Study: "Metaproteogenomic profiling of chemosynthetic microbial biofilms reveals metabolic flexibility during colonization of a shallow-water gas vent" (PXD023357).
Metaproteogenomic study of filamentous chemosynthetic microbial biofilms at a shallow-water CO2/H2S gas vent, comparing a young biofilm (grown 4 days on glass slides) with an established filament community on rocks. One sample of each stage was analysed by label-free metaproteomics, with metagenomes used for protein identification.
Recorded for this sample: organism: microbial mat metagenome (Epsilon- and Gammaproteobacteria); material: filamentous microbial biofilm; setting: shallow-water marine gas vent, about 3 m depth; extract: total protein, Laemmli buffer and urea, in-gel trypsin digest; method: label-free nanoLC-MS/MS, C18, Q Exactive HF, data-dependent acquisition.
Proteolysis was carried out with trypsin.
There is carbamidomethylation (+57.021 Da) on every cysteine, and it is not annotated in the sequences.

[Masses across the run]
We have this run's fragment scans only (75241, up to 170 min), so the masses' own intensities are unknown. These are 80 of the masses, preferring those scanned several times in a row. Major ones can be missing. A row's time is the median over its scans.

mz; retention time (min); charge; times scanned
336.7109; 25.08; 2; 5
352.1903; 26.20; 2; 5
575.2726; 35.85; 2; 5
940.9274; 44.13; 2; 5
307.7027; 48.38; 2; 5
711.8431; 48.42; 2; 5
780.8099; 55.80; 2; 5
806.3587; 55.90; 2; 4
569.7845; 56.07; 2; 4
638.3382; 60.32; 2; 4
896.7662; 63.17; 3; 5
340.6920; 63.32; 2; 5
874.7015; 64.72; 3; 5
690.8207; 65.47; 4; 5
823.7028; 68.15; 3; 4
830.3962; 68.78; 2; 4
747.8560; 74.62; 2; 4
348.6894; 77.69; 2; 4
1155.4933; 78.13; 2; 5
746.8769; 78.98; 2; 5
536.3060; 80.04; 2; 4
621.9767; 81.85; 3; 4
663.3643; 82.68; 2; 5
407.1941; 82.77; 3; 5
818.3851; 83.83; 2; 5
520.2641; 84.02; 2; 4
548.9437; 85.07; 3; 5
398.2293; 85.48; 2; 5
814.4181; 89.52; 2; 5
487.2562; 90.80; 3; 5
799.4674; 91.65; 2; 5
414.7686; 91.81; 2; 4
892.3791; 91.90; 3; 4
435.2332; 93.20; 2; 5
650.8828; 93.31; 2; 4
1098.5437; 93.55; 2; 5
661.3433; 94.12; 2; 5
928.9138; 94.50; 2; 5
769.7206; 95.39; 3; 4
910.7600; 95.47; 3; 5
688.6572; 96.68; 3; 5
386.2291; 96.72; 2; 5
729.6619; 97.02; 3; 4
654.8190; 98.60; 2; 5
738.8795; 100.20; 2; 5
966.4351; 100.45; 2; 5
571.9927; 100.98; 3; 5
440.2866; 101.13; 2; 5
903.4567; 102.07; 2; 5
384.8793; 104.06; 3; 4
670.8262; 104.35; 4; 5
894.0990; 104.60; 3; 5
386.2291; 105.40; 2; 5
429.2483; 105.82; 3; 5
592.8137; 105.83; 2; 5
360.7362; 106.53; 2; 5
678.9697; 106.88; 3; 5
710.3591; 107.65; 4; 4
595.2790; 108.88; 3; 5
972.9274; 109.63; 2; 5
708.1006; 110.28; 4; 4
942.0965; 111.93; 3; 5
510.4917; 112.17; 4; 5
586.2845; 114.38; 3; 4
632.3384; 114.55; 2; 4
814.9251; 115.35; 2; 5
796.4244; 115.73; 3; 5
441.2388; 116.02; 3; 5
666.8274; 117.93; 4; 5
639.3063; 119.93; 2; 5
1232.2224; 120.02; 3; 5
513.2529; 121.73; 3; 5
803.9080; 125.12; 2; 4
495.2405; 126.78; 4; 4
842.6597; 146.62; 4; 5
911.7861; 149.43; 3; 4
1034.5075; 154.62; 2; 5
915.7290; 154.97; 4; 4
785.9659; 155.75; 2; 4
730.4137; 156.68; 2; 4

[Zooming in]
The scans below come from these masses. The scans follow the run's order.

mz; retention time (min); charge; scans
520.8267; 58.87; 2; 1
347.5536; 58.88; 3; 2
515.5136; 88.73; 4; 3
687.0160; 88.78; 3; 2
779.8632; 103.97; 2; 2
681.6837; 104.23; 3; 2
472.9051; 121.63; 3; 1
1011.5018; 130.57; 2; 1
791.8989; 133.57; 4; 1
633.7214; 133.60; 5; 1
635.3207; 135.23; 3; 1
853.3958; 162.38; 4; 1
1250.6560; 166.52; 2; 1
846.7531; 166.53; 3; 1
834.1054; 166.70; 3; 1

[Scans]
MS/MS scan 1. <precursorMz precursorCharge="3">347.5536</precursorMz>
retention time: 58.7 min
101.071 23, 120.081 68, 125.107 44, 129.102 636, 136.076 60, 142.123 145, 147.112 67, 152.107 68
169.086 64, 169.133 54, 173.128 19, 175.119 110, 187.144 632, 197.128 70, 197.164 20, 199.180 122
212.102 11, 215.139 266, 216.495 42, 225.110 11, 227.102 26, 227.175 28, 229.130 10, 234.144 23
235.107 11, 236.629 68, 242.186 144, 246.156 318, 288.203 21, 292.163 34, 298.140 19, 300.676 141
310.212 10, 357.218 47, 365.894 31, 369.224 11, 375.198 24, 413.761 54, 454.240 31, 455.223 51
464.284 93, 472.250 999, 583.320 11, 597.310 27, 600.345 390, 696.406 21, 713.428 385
Putative peptide: LTILKPEAR, uncertain, 50%; LTLLKPEAR, uncertain, 50%
The sequence fits with Ile and with Leu.
Fragment annotation (first sequence): y1 at 175.119, a2 at 187.144, b2-H2O at 197.128, internal IL-CO at 199.180, b2 at 215.139, internal PE at 227.102, internal IL at 227.175, y2-NH3 at 229.130, y4(2+) at 236.629, internal LK at 242.186, y2 at 246.156, y5-NH3(2+) at 292.163, internal PEA at 298.140, y5(2+) at 300.676, b3-H2O at 310.212, y6(2+) at 357.218, y3 at 375.198, y7(2+) at 413.761, y4-H2O at 454.240, y4-NH3 at 455.223, y8(2+) at 464.284, y4 at 472.250, y5-NH3 at 583.320, y5 at 600.345, y6-NH3 at 696.406, y6 at 713.428

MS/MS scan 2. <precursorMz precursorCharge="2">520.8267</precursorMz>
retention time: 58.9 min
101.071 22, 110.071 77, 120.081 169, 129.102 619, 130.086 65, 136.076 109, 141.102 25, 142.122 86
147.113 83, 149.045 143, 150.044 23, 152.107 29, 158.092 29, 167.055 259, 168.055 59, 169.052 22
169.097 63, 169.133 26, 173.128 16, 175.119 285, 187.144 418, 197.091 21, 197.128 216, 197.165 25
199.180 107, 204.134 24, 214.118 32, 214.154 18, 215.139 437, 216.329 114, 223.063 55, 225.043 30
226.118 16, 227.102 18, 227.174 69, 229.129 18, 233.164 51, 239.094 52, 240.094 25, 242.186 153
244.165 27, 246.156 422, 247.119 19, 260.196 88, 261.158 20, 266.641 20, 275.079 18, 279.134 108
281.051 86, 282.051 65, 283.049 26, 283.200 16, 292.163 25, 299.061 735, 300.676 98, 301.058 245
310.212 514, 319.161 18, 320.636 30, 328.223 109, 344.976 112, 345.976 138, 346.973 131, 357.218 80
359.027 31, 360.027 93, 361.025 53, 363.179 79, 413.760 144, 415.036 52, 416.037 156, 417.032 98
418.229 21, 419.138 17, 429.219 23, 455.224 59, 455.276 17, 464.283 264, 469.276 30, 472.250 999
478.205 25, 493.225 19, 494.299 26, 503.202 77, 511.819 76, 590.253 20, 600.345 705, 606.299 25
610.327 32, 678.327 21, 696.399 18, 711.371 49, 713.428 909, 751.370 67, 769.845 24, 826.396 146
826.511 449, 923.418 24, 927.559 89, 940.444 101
Putative peptide: LTILKPEAR, uncertain, 50%; LTLLKPEAR, uncertain, 50%
The sequence fits with Ile and with Leu.
Fragment annotation (first sequence): y1-NH3 at 158.092, y1 at 175.119, a2 at 187.144, b2-H2O at 197.128, internal IL-CO at 199.180, b2 at 215.139, internal PE at 227.102, internal IL at 227.174, y2-NH3 at 229.129, internal LK at 242.186, y2 at 246.156, y5-NH3(2+) at 292.163, y5(2+) at 300.676, b3-H2O at 310.212, b3 at 328.223, y6(2+) at 357.218, y7(2+) at 413.760, y4-NH3 at 455.224, y8-H2O(2+) at 455.276, y8(2+) at 464.283, y4 at 472.250, precursor-H2O(2+) at 511.819, y5 at 600.345, y6-NH3 at 696.399, y6 at 713.428, y7 at 826.511, y8 at 927.559

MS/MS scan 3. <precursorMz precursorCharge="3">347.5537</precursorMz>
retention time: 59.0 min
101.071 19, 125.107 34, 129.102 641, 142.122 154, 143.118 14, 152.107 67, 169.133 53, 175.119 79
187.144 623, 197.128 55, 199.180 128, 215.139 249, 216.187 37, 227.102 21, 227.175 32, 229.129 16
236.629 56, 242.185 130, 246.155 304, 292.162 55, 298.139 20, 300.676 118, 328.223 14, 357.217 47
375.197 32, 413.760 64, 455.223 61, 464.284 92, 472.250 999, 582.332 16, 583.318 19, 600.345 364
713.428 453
Putative peptide: LTILKPEAR, uncertain, 50%; LTLLKPEAR, uncertain, 50%
The sequence fits with Ile and with Leu.
Fragment annotation (first sequence): y1 at 175.119, a2 at 187.144, b2-H2O at 197.128, internal IL-CO at 199.180, b2 at 215.139, internal PE at 227.102, internal IL at 227.175, y2-NH3 at 229.129, y4(2+) at 236.629, internal LK at 242.185, y2 at 246.155, y5-NH3(2+) at 292.162, internal PEA at 298.139, y5(2+) at 300.676, b3 at 328.223, y6(2+) at 357.217, y3 at 375.197, y7(2+) at 413.760, y4-NH3 at 455.223, y8(2+) at 464.284, y4 at 472.250, y5-H2O at 582.332, y5-NH3 at 583.318, y5 at 600.345, y6 at 713.428

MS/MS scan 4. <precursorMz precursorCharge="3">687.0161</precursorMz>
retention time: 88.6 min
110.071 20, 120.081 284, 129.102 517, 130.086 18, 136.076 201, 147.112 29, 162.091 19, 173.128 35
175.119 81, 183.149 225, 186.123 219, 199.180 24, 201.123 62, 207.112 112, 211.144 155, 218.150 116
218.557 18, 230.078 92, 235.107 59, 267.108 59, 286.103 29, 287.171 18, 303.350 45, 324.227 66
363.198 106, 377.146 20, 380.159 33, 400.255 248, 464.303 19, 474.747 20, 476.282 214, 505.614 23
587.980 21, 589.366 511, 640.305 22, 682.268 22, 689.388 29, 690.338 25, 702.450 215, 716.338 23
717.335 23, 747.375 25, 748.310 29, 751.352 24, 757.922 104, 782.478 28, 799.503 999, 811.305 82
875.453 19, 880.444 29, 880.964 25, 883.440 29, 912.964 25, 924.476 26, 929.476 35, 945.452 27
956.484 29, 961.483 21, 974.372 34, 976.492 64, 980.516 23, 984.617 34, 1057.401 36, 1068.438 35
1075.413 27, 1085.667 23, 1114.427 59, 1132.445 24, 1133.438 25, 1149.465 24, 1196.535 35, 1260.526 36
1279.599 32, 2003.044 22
Putative peptide: FSYM[Oxidation]HEYTGKPLLLSTR, secure, 99%
Fragment annotation: imm(H) at 110.071, imm(F) at 120.081, imm(Y) at 136.076, internal LS-CO at 173.128, y1 at 175.119, internal PL-CO at 183.149, internal GK at 186.123, internal LS at 201.123, a2 at 207.112, internal PL at 211.144, b2 at 235.107, internal HE at 267.108, internal TGK at 287.171, internal PLL at 324.227, y3 at 363.198, b3-H2O at 380.159, y7(2+) at 400.255, y8(2+) at 464.303, y4 at 476.282, y5 at 589.366, b5 at 682.268, y12(2+) at 689.388, y6 at 702.450, y13(2+) at 757.922, y7-NH3 at 782.478, y7 at 799.503, b6 at 811.305, y15-CH4SO(2+) at 880.964, b15-H2O(2+) at 883.440, y15(2+) at 912.964, y16(2+) at 956.484, b7 at 974.372, y9 at 984.617, b8-H2O at 1057.401, b9-CH4SO at 1068.438, b8 at 1075.413, y10 at 1085.667, b9-H2O at 1114.427, b9 at 1132.445, b9 isotope at 1133.438, b10-CH4SO at 1196.535, b10 at 1260.526

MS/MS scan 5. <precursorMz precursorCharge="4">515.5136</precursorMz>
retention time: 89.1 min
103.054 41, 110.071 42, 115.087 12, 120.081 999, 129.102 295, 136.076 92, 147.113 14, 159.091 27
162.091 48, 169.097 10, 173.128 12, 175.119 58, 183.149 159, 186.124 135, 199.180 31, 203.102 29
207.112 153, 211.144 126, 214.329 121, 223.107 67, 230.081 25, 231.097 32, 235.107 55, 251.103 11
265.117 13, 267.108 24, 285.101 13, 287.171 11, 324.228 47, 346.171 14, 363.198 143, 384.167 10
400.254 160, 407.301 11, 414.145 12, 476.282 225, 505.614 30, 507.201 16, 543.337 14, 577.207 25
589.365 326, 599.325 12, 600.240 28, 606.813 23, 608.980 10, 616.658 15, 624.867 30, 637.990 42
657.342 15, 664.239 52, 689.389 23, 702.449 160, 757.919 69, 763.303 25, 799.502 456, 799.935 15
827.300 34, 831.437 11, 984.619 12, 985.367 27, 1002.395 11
Same neutral mass as scan 4, at another charge. Shared peaks include that scan's y4, y5, y6, y7, y7(2+), y9, y12(2+) and y13(2+).
Putative peptide: FSYM[Oxidation]HEYTGKPLLLSTR, secure, 99%
Fragment annotation: imm(H) at 110.071, imm(F) at 120.081, imm(Y) at 136.076, y1 at 175.119, internal PL-CO at 183.149, internal GK at 186.124, a2 at 207.112, internal PL at 211.144, internal SY-CO at 223.107, b2 at 235.107, internal SY at 251.103, internal YT at 265.117, internal HE at 267.108, internal M[Oxidation]H at 285.101, internal TGK at 287.171, internal PLL at 324.228, y3-NH3 at 346.171, y3 at 363.198, y7(2+) at 400.254, internal M[Oxidation]HE at 414.145, y4 at 476.282, y13(3+) at 505.614, y10(2+) at 543.337, internal YM[Oxidation]HE at 577.207, y5 at 589.365, y15(3+) at 608.980, y11(2+) at 624.867, y16(3+) at 637.990, y12(2+) at 689.389, y6 at 702.449, y13(2+) at 757.919, y7 at 799.502, y14(2+) at 831.437, y9 at 984.619

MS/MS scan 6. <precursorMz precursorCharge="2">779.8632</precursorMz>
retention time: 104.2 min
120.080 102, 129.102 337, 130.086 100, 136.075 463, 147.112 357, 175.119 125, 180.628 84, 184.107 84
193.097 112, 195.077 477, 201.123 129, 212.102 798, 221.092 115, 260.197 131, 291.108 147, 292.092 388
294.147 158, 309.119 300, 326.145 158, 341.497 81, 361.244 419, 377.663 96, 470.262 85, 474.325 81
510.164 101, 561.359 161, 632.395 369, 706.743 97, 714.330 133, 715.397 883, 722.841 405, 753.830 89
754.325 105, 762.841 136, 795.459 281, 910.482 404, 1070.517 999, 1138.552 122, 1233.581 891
Putative peptide: none found

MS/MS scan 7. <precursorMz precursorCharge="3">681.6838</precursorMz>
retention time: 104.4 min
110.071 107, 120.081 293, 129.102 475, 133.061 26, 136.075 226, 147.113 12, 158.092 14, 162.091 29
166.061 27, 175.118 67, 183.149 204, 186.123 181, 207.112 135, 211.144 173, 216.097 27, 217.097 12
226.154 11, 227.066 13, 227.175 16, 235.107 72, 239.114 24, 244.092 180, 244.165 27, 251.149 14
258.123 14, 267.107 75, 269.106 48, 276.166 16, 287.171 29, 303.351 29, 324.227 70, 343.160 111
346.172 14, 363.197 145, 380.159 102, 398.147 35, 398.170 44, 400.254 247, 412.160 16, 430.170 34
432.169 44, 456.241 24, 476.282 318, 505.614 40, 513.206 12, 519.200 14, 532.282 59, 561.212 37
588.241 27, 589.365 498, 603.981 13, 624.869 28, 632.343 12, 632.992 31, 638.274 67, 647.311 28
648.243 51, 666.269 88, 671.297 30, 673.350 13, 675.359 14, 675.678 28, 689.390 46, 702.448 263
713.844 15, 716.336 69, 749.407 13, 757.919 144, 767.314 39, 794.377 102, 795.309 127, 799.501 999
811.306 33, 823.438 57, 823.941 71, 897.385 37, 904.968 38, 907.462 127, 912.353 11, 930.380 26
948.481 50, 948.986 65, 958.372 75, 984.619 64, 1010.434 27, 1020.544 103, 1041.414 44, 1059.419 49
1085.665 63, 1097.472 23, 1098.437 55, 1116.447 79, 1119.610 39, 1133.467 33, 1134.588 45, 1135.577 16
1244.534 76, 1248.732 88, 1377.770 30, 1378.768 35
Against scan 5, the neutral mass is about 16.00 Da lighter. Shared peaks include that scan's y5, y6, y7, y7(2+), y9, y11(2+), y12(2+) and y13(2+). Shifted by that mass, divided by the ion's charge: that scan's y14(2+) to 823.438.
Putative peptide: FSYMHEYTGKPLLLSTR, secure, 99%
Fragment annotation: imm(H) at 110.071, imm(F) at 120.081, imm(Y) at 136.075, y1-NH3 at 158.092, y1 at 175.118, internal PL-CO at 183.149, internal GK at 186.123, a2 at 207.112, internal PL at 211.144, b2-H2O at 217.097, internal KP at 226.154, internal LL at 227.175, b2 at 235.107, internal HE-CO at 239.114, internal HE at 267.107, internal MH at 269.106, y2 at 276.166, internal TGK at 287.171, internal PLL at 324.227, y3-NH3 at 346.172, y3 at 363.197, b3-H2O at 380.159, internal MHE at 398.147, b3 at 398.170, y7(2+) at 400.254, internal HEY-H2O at 412.160, internal HEY at 430.170, internal YMH at 432.169, y4 at 476.282, internal SYMH at 519.200, internal YMHE at 561.212, y5 at 589.365, y11(2+) at 624.869, a5 at 638.274, b5 at 666.269, b11(2+) at 671.297, precursor-H2O(3+) at 675.678, y12(2+) at 689.390, y6 at 702.448, y13-NH3(2+) at 749.407, y13(2+) at 757.919, a6 at 767.314, b6 at 795.309, y7 at 799.501, y14(2+) at 823.438, y14(2+) isotope at 823.941, y15(2+) at 904.968, a7 at 930.380, y16(2+) at 948.481, y16(2+) isotope at 948.986, b7 at 958.372, y9 at 984.619, b8-H2O at 1041.414, b8 at 1059.419, y10 at 1085.665, b9-H2O at 1098.437, b9 at 1116.447, b10 at 1244.534, y11 at 1248.732, y12 at 1377.770, y12 isotope at 1378.768

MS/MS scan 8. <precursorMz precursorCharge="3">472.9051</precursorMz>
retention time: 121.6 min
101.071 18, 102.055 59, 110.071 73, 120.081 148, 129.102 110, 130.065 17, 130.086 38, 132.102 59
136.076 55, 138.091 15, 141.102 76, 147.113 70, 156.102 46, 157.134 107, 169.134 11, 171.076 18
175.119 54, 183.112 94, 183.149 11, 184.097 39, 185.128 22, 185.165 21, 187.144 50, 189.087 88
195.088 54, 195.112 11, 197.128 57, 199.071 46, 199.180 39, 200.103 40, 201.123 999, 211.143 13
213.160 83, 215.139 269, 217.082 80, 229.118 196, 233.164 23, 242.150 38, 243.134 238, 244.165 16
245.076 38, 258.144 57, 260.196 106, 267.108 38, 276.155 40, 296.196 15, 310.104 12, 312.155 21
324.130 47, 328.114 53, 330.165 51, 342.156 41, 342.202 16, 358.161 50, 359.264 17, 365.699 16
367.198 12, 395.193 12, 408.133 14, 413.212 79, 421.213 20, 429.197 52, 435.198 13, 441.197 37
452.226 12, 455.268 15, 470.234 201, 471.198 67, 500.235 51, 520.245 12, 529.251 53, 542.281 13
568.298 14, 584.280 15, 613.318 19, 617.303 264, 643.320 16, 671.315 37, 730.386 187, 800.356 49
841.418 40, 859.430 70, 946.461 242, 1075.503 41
Putative peptide: DLIESELFGHEK, secure, 98%
Fragment annotation: imm(E) at 102.055, imm(H) at 110.071, imm(F) at 120.081, y1-H2O at 129.102, y1-NH3 at 130.086, y1 at 147.113, internal ES-CO at 189.087, internal GH at 195.088, internal ES-H2O at 199.071, a2 at 201.123, internal IE-CO at 215.139, internal ES at 217.082, b2 at 229.118, internal IE at 243.134, y2-H2O at 258.144, internal HE at 267.108, y2 at 276.155, internal IES-H2O at 312.155, internal GHE at 324.130, internal IES at 330.165, internal FGH at 342.156, b3 at 342.202, y6(2+) at 365.699, y3 at 413.212, y7-H2O(2+) at 421.213, y4-H2O at 452.226, y4 at 470.234, internal FGHE at 471.198, y9-H2O(2+) at 529.251, y5 at 617.303, y6 at 730.386, y7-H2O at 841.418, y7 at 859.430, y8 at 946.461, y9 at 1075.503

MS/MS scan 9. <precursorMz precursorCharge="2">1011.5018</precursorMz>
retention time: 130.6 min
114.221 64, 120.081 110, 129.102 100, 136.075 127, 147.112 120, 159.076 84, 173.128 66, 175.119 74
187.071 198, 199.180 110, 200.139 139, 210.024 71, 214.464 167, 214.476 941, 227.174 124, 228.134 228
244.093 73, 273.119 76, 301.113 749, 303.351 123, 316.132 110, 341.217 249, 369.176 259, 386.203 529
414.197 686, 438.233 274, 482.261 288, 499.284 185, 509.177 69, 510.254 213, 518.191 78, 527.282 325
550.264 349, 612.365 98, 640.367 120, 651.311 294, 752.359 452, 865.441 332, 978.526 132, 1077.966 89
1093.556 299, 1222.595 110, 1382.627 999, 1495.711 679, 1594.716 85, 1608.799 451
Putative peptide: GENILICEDIITTGGSAMK, secure, 99%
Fragment annotation: y1-H2O at 129.102, y1 at 147.112, a2 at 159.076, b2 at 187.071, internal IL-CO at 199.180, internal NI-CO at 200.139, internal IL at 227.174, internal NI at 228.134, internal EN at 244.093, a3 at 273.119, b3 at 301.113, internal NIL at 341.217, a4 at 386.203, b4 at 414.197, a5 at 499.284, b5-NH3 at 510.254, internal ICED at 518.191, b5 at 527.282, y6 at 550.264, b6 at 640.367, y7 at 651.311, y8 at 752.359, y9 at 865.441, y10 at 978.526, y11 at 1093.556, y12 at 1222.595, y13 at 1382.627, y14 at 1495.711, y15 at 1608.799

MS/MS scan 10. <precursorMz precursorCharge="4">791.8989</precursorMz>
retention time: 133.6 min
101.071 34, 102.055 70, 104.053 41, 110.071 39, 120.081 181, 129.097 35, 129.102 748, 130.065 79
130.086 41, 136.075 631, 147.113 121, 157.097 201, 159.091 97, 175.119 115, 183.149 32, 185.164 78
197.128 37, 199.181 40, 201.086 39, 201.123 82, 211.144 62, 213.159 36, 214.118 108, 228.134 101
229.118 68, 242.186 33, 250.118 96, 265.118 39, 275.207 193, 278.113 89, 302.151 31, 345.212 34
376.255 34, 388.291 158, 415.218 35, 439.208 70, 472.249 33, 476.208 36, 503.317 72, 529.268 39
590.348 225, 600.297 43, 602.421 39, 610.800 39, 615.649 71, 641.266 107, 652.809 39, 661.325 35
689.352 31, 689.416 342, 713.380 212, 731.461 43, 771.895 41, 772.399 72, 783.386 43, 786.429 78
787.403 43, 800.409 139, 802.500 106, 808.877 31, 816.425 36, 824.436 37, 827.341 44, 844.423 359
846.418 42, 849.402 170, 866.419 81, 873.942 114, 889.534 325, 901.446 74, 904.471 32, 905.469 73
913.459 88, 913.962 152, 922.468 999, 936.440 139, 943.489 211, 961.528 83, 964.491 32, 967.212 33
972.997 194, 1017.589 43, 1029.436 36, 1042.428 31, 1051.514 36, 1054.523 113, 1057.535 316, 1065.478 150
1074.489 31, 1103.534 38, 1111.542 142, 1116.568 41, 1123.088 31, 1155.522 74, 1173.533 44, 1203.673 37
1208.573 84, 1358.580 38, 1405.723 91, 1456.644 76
Putative peptide: GVAEEDIMINYTPFGHADWQSIVSDIKK picked at isotope +1, probable, 85%
Fragment annotation: imm(Q) at 101.071, imm(E) at 102.055, imm(M) at 104.053, imm(H) at 110.071, imm(F) at 120.081, a2 at 129.102, y1-NH3 at 130.086, imm(Y) at 136.075, y1 at 147.113, b2 at 157.097, imm(W) at 159.091, b3 at 228.134, y2 at 275.207, internal PFG at 302.151, y6(2+) at 345.212, y3 at 388.291, internal IVSD at 415.218, internal PFGH at 439.208, y4 at 503.317, y5 at 590.348, y6 at 689.416, y7 at 802.500, y8 at 889.534, y16-H2O(2+) at 905.469, y9 at 1017.589, y10 at 1203.673

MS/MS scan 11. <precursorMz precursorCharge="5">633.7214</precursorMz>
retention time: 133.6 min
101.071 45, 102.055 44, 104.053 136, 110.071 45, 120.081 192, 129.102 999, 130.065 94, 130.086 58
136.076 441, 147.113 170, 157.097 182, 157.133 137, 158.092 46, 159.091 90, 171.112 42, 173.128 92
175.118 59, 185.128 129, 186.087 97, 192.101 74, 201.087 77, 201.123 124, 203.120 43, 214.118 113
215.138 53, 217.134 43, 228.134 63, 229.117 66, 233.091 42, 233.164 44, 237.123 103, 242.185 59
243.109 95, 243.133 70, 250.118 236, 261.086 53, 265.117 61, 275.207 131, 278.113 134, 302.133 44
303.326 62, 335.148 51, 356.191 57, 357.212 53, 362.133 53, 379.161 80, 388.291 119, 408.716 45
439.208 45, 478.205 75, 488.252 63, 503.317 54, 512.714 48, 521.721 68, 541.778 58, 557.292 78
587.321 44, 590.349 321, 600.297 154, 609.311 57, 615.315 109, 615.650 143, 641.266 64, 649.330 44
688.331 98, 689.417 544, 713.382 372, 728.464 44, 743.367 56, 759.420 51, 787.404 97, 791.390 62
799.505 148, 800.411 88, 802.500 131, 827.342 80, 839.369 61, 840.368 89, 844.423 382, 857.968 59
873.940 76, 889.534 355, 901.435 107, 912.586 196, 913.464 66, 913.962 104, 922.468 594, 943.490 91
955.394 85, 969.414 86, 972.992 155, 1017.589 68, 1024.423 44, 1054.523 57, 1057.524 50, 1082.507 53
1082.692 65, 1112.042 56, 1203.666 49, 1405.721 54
Putative peptide: GVAEEDIMINYTPFGHADWQSIVSDIKK picked at isotope +1, favoured, 80%; GVAEEDIMIN[Deamidated]YTPFGHADWQSIVSDIKK, outside chance, 5%
Deamidation and a 13C precursor both add about 1 Da.
Fragment annotation (first sequence): imm(Q) at 101.071, imm(E) at 102.055, imm(M) at 104.053, imm(H) at 110.071, imm(F) at 120.081, a2 at 129.102, y1-NH3 at 130.086, imm(Y) at 136.076, y1 at 147.113, b2 at 157.097, imm(W) at 159.091, b3 at 228.134, y2 at 275.207, internal VSD at 302.133, internal DIK at 357.212, internal NYT at 379.161, y3 at 388.291, internal PFGH at 439.208, y4 at 503.317, y5 at 590.349, y6 at 689.417, y7 at 802.500, y8 at 889.534, y9 at 1017.589, y10 at 1203.666

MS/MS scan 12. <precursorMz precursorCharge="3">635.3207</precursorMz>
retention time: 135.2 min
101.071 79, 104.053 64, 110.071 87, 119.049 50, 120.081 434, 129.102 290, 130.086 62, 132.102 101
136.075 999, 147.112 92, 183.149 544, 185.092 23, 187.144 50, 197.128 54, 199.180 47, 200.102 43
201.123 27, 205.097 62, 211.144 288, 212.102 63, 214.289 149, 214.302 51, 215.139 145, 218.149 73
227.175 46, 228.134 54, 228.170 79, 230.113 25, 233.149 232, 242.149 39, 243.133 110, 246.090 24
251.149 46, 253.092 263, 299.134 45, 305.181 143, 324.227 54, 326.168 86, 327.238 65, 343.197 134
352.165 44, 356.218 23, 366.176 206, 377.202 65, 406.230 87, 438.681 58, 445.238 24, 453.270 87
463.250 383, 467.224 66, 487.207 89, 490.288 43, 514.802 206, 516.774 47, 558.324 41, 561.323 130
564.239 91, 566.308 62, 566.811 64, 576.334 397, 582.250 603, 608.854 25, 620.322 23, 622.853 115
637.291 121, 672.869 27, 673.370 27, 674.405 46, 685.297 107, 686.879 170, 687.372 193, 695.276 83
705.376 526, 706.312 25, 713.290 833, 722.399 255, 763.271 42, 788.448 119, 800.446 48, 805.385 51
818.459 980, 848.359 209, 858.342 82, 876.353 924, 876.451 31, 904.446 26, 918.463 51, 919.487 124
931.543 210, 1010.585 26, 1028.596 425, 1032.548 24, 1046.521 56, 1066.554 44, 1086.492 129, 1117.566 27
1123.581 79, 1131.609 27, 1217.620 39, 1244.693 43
Putative peptide: DHLTDMYPILELGTSAK, secure, 99%
Fragment annotation: imm(M) at 104.053, imm(H) at 110.071, y1-H2O at 129.102, y1-NH3 at 130.086, imm(Y) at 136.075, y1 at 147.112, internal PI-CO at 183.149, internal LT-CO at 187.144, internal LT-H2O at 197.128, internal IL-CO at 199.180, y2-NH3 at 201.123, internal PI at 211.144, internal LT at 215.139, y2 at 218.149, internal IL at 227.175, internal LE at 243.133, internal HL at 251.149, b2 at 253.092, y3 at 305.181, internal PIL at 324.227, internal ILE at 356.218, b3 at 366.176, y4 at 406.230, b7(2+) at 438.681, y5-H2O at 445.238, internal PILE at 453.270, y5 at 463.250, b4 at 467.224, b8(2+) at 487.207, y10(2+) at 514.802, y6-H2O at 558.324, b5-H2O at 564.239, y6 at 576.334, b5 at 582.250, a6 at 685.297, y7-H2O at 687.372, b6-H2O at 695.276, y7 at 705.376, b6 at 713.290, y8-H2O at 800.446, y8 at 818.459, a7 at 848.359, b7-H2O at 858.342, b7 at 876.353, y9 at 931.543, y10-H2O at 1010.585, y10 at 1028.596, b9 at 1086.492

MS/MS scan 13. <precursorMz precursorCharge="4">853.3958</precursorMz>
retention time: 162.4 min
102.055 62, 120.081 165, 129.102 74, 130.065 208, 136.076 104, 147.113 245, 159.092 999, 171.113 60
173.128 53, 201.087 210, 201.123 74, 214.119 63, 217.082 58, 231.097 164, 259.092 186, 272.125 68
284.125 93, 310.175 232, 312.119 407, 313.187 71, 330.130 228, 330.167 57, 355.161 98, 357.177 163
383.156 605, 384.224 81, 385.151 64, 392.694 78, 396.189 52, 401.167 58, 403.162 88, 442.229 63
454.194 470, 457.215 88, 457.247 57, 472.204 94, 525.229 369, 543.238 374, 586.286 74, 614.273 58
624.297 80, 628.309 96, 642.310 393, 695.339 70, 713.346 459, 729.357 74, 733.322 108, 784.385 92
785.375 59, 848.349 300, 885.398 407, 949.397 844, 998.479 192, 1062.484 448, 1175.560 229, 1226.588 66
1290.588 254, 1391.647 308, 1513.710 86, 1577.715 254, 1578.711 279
Putative peptide: EEAAAAVAAESSTGTWTTVWTDLLTDM[Oxidation]EFYK, secure, 99%
Fragment annotation: a1 at 102.055, imm(F) at 120.081, y1-H2O at 129.102, imm(Y) at 136.076, y1 at 147.113, imm(W) at 159.092, internal AV at 171.113, internal TV-CO at 173.128, internal EA at 201.087, internal TV at 201.123, internal AAA at 214.119, internal ES at 217.082, a2 at 231.097, b2 at 259.092, internal EAA at 272.125, y2 at 310.175, b3-H2O at 312.119, internal AAAV at 313.187, b3 at 330.130, internal TDL at 330.167, b4-H2O at 383.156, internal WTD-H2O at 385.151, b4 at 401.167, internal WTD at 403.162, b5-H2O at 454.194, y3 at 457.247, b5 at 472.204, b6-H2O at 525.229, b6 at 543.238, y4 at 586.286, b7-H2O at 624.297, b7 at 642.310, b8-H2O at 695.339, b8 at 713.346, y5 at 733.322, b9 at 784.385, y6 at 848.349, y7-CH4SO at 885.398, y7 at 949.397, y8-CH4SO at 998.479, y8 at 1062.484, y9 at 1175.560, y10-CH4SO at 1226.588, y10 at 1290.588, y11 at 1391.647, y12 at 1577.715, y12 isotope at 1578.711

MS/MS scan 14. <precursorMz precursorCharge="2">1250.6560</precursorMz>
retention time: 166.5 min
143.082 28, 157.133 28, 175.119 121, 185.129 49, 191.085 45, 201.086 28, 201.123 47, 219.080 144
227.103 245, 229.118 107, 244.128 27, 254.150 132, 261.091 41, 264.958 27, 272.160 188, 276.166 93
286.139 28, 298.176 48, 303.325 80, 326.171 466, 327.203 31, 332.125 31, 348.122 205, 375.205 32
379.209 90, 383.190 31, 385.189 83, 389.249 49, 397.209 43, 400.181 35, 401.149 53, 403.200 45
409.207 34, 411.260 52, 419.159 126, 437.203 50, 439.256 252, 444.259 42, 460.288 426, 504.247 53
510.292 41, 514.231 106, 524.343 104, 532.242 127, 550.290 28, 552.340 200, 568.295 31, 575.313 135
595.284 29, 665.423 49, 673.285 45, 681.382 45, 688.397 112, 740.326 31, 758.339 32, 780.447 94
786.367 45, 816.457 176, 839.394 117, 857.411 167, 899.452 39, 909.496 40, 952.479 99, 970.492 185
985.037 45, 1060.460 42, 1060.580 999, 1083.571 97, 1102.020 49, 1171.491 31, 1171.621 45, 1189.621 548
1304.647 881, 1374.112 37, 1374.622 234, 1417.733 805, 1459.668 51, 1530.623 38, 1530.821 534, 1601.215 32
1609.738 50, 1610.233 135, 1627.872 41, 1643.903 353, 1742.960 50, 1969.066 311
Putative peptide: ALAM[Oxidation]EPEVLLLDEPFGALDALTR, secure, 99%
Fragment annotation: a2 at 157.133, y1 at 175.119, b2 at 185.129, internal AM[Oxidation]-CO at 191.085, internal EV-CO at 201.123, internal AM[Oxidation] at 219.080, internal EP at 227.103, internal EV at 229.118, y2 at 276.166, internal PEV at 326.171, internal AM[Oxidation]E at 348.122, a4 at 375.205, b4-H2O at 385.189, y3 at 389.249, b4 at 403.200, internal PEVL at 439.256, y4 at 460.288, a5 at 504.247, b5-H2O at 514.231, b5 at 532.242, internal PEVLL at 552.340, y5 at 575.313, internal PEVLLL at 665.423, y6 at 688.397, b7-H2O at 740.326, b7 at 758.339, y8 at 816.457, b8-H2O at 839.394, b8 at 857.411, b9-H2O at 952.479, b9 at 970.492, y18(2+) at 985.037, y10 at 1060.580, b10 at 1083.571, y11-H2O at 1171.621, y11 at 1189.621, y12 at 1304.647, y13 at 1417.733, y14 at 1530.821, y15 at 1643.903, y16 at 1742.960, y18 at 1969.066

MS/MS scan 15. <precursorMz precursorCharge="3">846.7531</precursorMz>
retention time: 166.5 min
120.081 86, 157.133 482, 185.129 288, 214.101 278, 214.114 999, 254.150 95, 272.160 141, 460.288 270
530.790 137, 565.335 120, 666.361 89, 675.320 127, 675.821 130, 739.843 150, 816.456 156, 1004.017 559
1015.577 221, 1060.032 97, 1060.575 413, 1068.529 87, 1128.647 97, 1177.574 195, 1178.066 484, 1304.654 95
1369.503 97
Putative peptide: ALAM[Oxidation]EPEVLLLDEPFGALDALTR and a calcium ion in place of two protons (+37.947 Da), position not fixed by the fragments, uncertain, 40%
Fragment annotation: imm(F) at 120.081, a2 at 157.133, b2 at 185.129, y4 at 460.288, y10(2+) at 530.790, y8 at 816.456, y18(2+) at 1004.017, y19-NH3(2+) at 1060.032, y10 at 1060.575, y19(2+) at 1068.529, y21(2+) at 1177.574, y21(2+) isotope at 1178.066, y12 at 1304.654

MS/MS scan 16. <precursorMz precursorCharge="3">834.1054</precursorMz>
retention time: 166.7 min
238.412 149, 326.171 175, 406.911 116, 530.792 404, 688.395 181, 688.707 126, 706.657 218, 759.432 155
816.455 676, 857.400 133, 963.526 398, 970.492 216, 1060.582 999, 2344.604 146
Same neutral mass as scan 14, at another charge and at about the same time. Shared peaks include that scan's b8, b9, y6, y8 and y10.
Putative peptide: ALAM[Oxidation]EPEVLLLDEPFGALDALTR, probable, 90%
Fragment annotation: internal PEV at 326.171, y10(2+) at 530.792, y6 at 688.395, y7 at 759.432, y8 at 816.455, b8 at 857.400, y9 at 963.526, b9 at 970.492, y10 at 1060.582

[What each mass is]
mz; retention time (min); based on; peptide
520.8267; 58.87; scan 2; LTILKPEAR (I or L uncertain)
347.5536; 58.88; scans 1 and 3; LTILKPEAR (I or L uncertain)
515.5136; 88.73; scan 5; FSYM[Oxidation]HEYTGKPLLLSTR
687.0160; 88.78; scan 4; FSYM[Oxidation]HEYTGKPLLLSTR
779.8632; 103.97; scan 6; unassigned
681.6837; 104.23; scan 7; FSYMHEYTGKPLLLSTR
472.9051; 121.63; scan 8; DLIESELFGHEK
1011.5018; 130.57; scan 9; GENILICEDIITTGGSAMK
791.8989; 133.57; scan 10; GVAEEDIMINYTPFGHADWQSIVSDIKK picked at isotope +1
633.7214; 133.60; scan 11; GVAEEDIMINYTPFGHADWQSIVSDIKK picked at isotope +1 (uncertain)
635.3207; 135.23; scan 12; DHLTDMYPILELGTSAK
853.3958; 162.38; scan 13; EEAAAAVAAESSTGTWTTVWTDLLTDM[Oxidation]EFYK
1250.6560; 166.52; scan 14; ALAM[Oxidation]EPEVLLLDEPFGALDALTR
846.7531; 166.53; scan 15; ALAM[Oxidation]EPEVLLLDEPFGALDALTR with a calcium ion in place of two protons (+37.947 Da) (unlocalised) (only a guess)
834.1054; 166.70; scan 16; ALAM[Oxidation]EPEVLLLDEPFGALDALTR